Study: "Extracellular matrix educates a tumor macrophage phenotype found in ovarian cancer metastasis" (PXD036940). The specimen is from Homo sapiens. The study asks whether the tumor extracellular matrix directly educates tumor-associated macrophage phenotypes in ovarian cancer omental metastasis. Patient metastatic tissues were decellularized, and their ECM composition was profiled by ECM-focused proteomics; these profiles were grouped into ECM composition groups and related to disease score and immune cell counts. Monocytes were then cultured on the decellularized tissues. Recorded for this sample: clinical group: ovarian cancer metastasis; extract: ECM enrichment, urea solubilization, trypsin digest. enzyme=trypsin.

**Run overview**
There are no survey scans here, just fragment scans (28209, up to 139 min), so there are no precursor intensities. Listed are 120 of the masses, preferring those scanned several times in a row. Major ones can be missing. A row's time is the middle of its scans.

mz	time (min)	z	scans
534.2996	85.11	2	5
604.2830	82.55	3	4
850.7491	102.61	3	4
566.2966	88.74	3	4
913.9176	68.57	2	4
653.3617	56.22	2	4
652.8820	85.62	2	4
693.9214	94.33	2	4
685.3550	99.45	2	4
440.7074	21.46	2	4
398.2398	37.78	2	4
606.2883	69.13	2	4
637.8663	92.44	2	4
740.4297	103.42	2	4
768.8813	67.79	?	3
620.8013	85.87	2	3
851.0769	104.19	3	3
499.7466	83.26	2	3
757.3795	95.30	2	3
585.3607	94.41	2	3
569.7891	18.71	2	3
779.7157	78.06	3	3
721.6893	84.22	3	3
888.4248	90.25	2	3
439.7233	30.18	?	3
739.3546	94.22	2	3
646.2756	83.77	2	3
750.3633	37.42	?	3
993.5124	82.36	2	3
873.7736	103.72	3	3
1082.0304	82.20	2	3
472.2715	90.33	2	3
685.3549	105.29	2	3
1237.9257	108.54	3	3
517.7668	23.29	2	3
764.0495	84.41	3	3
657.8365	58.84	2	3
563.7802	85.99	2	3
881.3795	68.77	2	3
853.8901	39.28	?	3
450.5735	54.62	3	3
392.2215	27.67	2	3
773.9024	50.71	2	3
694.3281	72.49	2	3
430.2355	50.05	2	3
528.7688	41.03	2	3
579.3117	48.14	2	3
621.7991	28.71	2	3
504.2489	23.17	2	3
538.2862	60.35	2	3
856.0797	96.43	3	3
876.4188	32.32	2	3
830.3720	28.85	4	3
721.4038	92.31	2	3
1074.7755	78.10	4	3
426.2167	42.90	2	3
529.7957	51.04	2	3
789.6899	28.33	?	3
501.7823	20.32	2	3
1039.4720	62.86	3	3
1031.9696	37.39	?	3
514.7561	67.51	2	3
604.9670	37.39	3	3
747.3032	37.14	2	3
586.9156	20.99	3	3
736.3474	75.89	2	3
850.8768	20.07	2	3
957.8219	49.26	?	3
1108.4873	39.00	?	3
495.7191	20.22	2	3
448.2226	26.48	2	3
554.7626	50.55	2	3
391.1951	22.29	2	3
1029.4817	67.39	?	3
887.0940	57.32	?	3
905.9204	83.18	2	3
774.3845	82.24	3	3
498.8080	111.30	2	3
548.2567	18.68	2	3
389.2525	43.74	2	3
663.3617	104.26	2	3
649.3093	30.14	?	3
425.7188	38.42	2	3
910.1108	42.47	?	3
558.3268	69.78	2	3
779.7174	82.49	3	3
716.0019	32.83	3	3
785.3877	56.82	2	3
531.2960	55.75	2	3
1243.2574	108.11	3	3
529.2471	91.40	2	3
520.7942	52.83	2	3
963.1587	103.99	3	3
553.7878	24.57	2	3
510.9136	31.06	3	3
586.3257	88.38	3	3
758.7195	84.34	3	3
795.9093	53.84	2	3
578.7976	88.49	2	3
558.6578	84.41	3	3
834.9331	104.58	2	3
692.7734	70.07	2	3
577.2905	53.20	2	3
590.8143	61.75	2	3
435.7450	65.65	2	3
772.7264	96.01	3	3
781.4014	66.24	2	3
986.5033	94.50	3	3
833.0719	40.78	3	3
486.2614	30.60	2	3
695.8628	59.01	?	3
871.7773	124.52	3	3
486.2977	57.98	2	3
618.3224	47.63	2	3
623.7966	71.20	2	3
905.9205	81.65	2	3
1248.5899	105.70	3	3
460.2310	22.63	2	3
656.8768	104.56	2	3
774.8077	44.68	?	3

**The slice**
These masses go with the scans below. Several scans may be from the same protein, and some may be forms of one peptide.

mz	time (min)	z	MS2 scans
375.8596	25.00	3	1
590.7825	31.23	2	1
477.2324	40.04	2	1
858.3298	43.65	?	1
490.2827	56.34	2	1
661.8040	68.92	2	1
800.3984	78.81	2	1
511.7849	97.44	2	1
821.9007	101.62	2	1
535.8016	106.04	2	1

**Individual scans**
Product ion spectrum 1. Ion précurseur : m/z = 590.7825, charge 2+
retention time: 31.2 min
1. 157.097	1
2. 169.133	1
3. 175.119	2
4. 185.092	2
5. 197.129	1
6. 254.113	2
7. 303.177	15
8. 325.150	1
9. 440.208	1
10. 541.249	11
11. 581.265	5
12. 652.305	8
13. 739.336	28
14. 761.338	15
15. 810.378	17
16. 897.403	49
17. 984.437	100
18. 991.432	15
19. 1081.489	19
Rank 1: VPSSASAYDQR (99%)
Ions assigned: 175.119 y1 +R, 303.177 y2 +Q, 581.265 y4 +YD, 652.305 y5 +A, 739.336 y6 +S, 810.378 y7 +A, 897.403 y8 +S, 984.437 y9 +S, 1081.489 y10 +P, 541.249 y10^2+, 197.129 b2 +VP, 169.133 a2, 157.097 internal PS-CO, 185.092 internal PS

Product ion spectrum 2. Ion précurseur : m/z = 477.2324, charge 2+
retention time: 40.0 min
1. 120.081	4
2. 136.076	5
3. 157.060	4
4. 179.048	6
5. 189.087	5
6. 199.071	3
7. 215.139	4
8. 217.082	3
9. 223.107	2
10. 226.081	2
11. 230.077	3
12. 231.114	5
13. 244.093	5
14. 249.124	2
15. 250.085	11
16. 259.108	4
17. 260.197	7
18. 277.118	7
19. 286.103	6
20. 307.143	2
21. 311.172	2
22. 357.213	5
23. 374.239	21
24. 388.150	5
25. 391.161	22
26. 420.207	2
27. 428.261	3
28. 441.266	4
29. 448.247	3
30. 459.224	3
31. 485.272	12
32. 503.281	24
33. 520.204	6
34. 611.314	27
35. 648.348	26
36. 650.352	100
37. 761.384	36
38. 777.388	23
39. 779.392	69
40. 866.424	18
Rank 1: SSEFENIK (99%)
Ions assigned: 260.197 y2 +IK, 374.239 y3 +N, 503.281 y4 +E, 650.352 y5 +F, 779.392 y6 +E, 866.424 y7 +S, 357.213 y3-NH3, 485.272 y4-H2O, 761.384 y6-H2O, 157.060 b2-H2O, 286.103 b3-H2O, 189.087 internal SE-CO, 199.071 internal SE-H2O, 217.082 internal SE, 226.081 internal EN-H2O, 244.093 internal EN, 249.124 internal EF-CO, 259.108 internal EF-H2O, 277.118 internal EF, 391.161 internal FEN, 520.204 internal EFEN, 120.081 imm. F

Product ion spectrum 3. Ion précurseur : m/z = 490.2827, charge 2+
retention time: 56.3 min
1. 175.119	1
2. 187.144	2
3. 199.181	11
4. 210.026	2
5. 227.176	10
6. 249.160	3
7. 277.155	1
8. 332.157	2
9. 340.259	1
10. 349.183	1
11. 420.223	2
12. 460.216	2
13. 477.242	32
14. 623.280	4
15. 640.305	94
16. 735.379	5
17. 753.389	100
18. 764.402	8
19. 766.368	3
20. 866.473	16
Rank 1: LLIYGASSR (99%)
Ions assigned: 175.119 y1 +R, 349.183 y3 +SS, 420.223 y4 +A, 477.242 y5 +G, 640.305 y6 +Y, 753.389 y7 +I, 866.473 y8 +L, 227.176 b2 +LL, 340.259 b3 +I, 332.157 y3-NH3, 460.216 y5-NH3, 623.280 y6-NH3, 735.379 y7-H2O, 199.181 a2, 249.160 internal IY-CO, 277.155 internal IY

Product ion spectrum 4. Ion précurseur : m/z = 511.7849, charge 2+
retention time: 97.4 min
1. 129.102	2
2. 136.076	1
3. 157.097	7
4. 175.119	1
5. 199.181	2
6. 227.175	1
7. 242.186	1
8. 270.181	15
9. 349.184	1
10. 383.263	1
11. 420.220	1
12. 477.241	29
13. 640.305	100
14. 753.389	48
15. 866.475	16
Relative to scan 3, this peptide measures about 43.00 Da heavier. The peaks in common include that scan's y1, y3, y4, y5, y6, y7 and y8. Shifted by that mass: scan 3's b2 to 270.181, b3 to 383.263.
Rank 1: [Carbamyl]-LLIYGASSR (85%)
Ions assigned: 175.119 y1 +R, 349.184 y3 +SS, 420.220 y4 +A, 477.241 y5 +G, 640.305 y6 +Y, 753.389 y7 +I, 866.475 y8 +L, 157.097 b1 +[Carbamyl]-L, 270.181 b2 +L, 383.263 b3 +I, 129.102 a1, 242.186 a2, 199.181 internal LI-CO, 227.175 internal LI, 136.076 imm. Y

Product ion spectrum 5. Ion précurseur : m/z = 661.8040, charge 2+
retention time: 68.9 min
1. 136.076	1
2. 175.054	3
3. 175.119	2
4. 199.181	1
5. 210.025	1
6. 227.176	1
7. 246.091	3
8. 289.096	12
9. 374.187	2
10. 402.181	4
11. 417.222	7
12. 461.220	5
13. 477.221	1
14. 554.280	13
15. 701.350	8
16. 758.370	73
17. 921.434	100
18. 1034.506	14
Rank 1: [Carbamyl]-MNLYGFHGGQR (85%)
Ions assigned: 175.119 y1 +R, 417.222 y4 +GGQ, 554.280 y5 +H, 701.350 y6 +F, 758.370 y7 +G, 921.434 y8 +Y, 461.220 y8^2+, 175.054 b1 +[Carbamyl]-M, 289.096 b2 +N, 402.181 b3 +L, 374.187 a3, 136.076 imm. Y

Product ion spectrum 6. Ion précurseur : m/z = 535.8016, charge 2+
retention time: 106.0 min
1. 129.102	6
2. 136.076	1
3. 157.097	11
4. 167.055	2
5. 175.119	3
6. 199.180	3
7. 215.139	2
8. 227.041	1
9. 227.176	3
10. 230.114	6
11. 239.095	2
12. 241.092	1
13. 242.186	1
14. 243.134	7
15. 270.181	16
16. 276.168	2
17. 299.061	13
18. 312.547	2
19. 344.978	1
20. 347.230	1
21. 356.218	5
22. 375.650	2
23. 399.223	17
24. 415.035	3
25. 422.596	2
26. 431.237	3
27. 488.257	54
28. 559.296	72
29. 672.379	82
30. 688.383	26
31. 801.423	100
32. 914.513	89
Rank 1: not identified

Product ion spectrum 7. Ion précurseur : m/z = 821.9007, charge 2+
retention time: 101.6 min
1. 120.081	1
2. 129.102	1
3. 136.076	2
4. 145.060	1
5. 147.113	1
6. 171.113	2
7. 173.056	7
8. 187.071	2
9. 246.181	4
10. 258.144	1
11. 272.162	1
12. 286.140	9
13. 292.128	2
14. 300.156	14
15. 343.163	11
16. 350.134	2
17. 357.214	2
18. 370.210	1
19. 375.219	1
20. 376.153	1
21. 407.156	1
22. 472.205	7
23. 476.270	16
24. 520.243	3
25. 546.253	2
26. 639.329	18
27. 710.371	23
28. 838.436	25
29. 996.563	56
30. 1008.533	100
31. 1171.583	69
Rank 1: [Carbamyl]-ELGEYGLQAYTEVK (90%)
Ions assigned: 147.113 y1 +K, 246.181 y2 +V, 375.219 y3 +E, 476.270 y4 +T, 639.329 y5 +Y, 710.371 y6 +A, 838.436 y7 +Q, 1008.533 y9 +GL, 1171.583 y10 +Y, 173.056 b1 +[Carbamyl]-E, 286.140 b2 +L, 343.163 b3 +G, 472.205 b4 +E, 129.102 y1-H2O, 357.214 y3-H2O, 145.060 a1, 258.144 a2, 171.113 internal LG, 187.071 internal GE, 300.156 internal LGE, 350.134 internal GEY, 370.210 internal GLQA, 407.156 internal GEYG, 136.076 imm. Y

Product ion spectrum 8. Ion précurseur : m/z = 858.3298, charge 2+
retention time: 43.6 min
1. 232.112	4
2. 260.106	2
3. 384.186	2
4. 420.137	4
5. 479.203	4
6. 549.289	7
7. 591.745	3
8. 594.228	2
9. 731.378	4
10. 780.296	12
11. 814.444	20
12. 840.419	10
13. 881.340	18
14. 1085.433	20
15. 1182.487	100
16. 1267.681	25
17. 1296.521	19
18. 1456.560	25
Rank 1: C[Carbamidomethyl]VC[Carbamidomethyl]NPGFTGEDC[Carbamidomethyl]GSR (99%)
Ions assigned: 479.203 y4, 594.228 y5 +D, 780.296 y7 +GE, 881.340 y8 +T, 1085.433 y10 +GF, 1182.487 y11 +P, 591.745 y11^2+, 1296.521 y12 +N, 1456.560 y13 +C[Carbamidomethyl], 260.106 b2 +C[Carbamidomethyl]V, 420.137 b3 +C[Carbamidomethyl], 232.112 a2

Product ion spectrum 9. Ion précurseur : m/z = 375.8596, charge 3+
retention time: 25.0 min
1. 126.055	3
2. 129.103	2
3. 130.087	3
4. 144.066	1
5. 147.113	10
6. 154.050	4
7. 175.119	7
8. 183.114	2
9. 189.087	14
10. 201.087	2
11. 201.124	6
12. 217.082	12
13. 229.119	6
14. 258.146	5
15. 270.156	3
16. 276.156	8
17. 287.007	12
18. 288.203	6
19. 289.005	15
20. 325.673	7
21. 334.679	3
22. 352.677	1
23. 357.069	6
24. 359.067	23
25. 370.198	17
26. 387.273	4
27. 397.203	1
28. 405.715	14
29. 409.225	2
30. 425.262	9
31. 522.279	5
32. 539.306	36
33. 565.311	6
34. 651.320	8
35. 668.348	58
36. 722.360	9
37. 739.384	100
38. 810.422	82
Rank 1: SEVAAENHLR (99%)
Ions assigned: 175.119 y1 +R, 288.203 y2 +L, 425.262 y3 +H, 539.306 y4 +N, 270.156 y4^2+, 668.348 y5 +E, 334.679 y5^2+, 739.384 y6 +A, 370.198 y6^2+, 810.422 y7 +A, 405.715 y7^2+, 217.082 b2 +SE, 522.279 y4-NH3, 651.320 y5-NH3, 325.673 y5-H2O^2+, 722.360 y6-NH3, 397.203 y7-NH3^2+, 189.087 a2, 201.087 internal AE, 201.124 internal EV-CO, 229.119 internal EV

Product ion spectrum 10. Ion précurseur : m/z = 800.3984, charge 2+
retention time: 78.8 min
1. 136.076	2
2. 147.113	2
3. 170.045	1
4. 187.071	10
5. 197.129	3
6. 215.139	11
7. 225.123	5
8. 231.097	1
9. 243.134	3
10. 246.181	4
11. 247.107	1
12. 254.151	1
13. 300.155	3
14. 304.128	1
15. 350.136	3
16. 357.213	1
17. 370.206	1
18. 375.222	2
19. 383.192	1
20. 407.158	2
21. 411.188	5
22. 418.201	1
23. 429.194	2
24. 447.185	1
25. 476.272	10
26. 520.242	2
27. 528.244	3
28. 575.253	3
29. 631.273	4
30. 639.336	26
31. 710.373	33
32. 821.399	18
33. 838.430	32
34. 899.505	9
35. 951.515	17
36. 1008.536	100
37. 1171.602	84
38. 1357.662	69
Compared with scan 7, this peptide measures about 43.00 Da lighter. Shared peaks include that scan's y2, y3, y4, y5, y6, y7, y9 and y10. Moved by the same mass: scan 7's b2 to 243.134, b3 to 300.155, b4 to 429.194.
Rank 1: ELGEYGLQAYTEVK (99%)
Ions assigned: 147.113 y1 +K, 246.181 y2 +V, 375.222 y3 +E, 476.272 y4 +T, 639.336 y5 +Y, 710.373 y6 +A, 838.430 y7 +Q, 951.515 y8 +L, 1008.536 y9 +G, 1171.602 y10 +Y, 1357.662 y12 +GE, 243.134 b2 +EL, 300.155 b3 +G, 429.194 b4 +E, 357.213 y3-H2O, 821.399 y7-NH3, 225.123 b2-H2O, 411.188 b4-H2O, 631.273 b6-H2O, 215.139 a2, 187.071 internal GE, 231.097 internal TE, 350.136 internal GEY, 370.206 internal GLQA, 407.158 internal GEYG, 136.076 imm. Y

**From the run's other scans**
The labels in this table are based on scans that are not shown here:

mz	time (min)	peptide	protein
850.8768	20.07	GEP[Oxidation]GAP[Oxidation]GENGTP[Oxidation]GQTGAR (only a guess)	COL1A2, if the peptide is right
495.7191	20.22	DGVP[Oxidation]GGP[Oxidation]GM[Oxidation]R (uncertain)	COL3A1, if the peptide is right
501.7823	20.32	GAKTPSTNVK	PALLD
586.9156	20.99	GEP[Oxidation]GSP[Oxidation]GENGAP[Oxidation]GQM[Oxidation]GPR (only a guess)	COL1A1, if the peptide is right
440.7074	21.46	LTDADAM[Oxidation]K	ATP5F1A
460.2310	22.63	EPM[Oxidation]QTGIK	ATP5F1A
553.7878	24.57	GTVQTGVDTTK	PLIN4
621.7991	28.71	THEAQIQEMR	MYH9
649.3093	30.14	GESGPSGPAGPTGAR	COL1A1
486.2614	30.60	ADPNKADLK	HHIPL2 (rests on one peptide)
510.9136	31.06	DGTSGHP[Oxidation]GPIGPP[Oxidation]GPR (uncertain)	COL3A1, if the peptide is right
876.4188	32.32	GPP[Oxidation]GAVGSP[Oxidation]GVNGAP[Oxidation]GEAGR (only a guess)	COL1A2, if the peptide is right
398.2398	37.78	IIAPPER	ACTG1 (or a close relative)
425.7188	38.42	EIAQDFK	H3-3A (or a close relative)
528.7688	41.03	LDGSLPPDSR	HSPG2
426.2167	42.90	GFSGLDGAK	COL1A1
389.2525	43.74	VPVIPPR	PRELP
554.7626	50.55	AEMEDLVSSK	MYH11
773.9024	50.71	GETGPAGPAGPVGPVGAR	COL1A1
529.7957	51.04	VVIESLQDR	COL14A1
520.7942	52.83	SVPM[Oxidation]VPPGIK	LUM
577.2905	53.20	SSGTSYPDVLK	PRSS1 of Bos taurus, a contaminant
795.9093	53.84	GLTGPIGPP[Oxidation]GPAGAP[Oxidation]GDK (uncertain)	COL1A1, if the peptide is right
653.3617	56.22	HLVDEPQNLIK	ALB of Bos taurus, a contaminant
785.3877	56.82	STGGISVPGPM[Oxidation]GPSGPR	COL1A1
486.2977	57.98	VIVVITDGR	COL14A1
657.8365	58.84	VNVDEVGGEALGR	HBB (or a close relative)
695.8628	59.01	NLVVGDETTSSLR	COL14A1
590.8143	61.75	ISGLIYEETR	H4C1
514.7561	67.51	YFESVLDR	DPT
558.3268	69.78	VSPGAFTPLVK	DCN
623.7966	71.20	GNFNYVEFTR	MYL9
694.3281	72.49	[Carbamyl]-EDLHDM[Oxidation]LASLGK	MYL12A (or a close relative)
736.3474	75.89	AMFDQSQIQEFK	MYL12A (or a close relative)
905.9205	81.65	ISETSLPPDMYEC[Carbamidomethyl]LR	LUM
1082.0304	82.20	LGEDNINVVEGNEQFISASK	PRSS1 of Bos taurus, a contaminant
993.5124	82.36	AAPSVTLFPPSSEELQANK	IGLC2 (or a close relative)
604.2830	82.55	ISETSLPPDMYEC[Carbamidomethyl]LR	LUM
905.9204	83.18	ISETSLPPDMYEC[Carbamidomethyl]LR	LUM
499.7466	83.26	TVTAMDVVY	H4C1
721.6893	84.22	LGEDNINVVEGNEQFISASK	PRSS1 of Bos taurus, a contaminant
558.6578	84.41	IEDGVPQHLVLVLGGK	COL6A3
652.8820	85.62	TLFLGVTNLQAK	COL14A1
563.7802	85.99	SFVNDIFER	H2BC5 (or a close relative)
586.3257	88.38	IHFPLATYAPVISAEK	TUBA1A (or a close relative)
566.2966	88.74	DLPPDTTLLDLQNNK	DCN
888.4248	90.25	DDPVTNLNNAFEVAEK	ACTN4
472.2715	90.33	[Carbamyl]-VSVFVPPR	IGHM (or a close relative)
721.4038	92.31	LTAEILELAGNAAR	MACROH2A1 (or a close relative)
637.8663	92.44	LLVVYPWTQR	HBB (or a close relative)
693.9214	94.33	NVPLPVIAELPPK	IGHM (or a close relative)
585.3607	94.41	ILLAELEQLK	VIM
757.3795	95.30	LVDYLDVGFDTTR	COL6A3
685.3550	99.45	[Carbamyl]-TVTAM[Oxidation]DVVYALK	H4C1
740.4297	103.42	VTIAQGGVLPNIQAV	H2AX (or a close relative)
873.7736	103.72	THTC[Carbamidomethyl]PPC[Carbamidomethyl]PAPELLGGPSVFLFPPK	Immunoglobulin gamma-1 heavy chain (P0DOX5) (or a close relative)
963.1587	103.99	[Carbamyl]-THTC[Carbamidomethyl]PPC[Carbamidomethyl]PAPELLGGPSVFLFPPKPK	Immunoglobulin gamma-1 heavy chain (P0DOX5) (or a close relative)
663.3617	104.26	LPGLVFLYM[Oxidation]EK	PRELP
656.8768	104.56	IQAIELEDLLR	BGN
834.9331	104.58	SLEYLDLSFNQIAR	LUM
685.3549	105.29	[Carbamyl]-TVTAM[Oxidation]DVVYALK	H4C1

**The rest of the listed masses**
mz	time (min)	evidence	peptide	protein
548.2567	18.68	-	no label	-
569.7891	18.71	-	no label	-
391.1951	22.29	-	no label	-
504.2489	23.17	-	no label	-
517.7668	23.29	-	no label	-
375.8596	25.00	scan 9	SEVAAENHLR	PDIA5
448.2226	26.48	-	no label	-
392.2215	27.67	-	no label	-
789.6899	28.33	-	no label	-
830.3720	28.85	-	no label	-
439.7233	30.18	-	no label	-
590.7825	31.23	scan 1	VPSSASAYDQR	TNXB
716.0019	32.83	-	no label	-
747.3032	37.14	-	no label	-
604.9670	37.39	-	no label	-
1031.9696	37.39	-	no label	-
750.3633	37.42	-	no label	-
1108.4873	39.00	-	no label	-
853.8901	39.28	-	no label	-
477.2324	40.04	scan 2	SSEFENIK	PDIA5
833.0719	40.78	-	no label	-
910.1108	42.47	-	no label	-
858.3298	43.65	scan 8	C[Carbamidomethyl]VC[Carbamidomethyl]NPGFTGEDC[Carbamidomethyl]GSR	TNXB
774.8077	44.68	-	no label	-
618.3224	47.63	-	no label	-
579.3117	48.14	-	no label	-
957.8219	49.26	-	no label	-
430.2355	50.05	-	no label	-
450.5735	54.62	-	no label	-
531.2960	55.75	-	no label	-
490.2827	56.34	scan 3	LLIYGASSR	IGKV3-20
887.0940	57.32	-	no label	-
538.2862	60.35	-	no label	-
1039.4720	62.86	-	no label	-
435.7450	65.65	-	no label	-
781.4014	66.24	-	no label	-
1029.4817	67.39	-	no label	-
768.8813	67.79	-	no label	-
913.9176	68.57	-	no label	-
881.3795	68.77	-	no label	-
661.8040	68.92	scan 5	[Carbamyl]-MNLYGFHGGQR	TNXB
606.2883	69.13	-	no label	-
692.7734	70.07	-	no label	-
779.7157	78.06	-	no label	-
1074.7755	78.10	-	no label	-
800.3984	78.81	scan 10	ELGEYGLQAYTEVK	ALDH2
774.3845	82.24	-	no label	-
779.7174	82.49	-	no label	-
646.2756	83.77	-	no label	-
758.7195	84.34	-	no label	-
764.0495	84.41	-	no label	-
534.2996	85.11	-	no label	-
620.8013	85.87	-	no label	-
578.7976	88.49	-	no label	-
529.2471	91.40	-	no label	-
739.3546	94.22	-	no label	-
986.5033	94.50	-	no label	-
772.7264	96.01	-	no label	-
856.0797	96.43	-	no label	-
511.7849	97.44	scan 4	[Carbamyl]-LLIYGASSR	IGKV3-20
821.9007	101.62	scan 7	[Carbamyl]-ELGEYGLQAYTEVK	ALDH2
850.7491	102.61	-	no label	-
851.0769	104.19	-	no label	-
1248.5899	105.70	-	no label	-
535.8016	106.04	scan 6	no label	-
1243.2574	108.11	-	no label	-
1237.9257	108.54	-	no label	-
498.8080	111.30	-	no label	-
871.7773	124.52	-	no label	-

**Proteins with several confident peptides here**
- Scans 1, 5 and 8: 3 peptides of Tenascin-X (TNXB, P22105). These scans cover residues 512-526, 798-808 and 2053-2063 of its 4244 residues.
- Scans 2 and 9: 2 peptides of Protein disulfide-isomerase A5 (PDIA5, Q14554). These scans cover residues 56-65 and 212-219 of its 519 residues.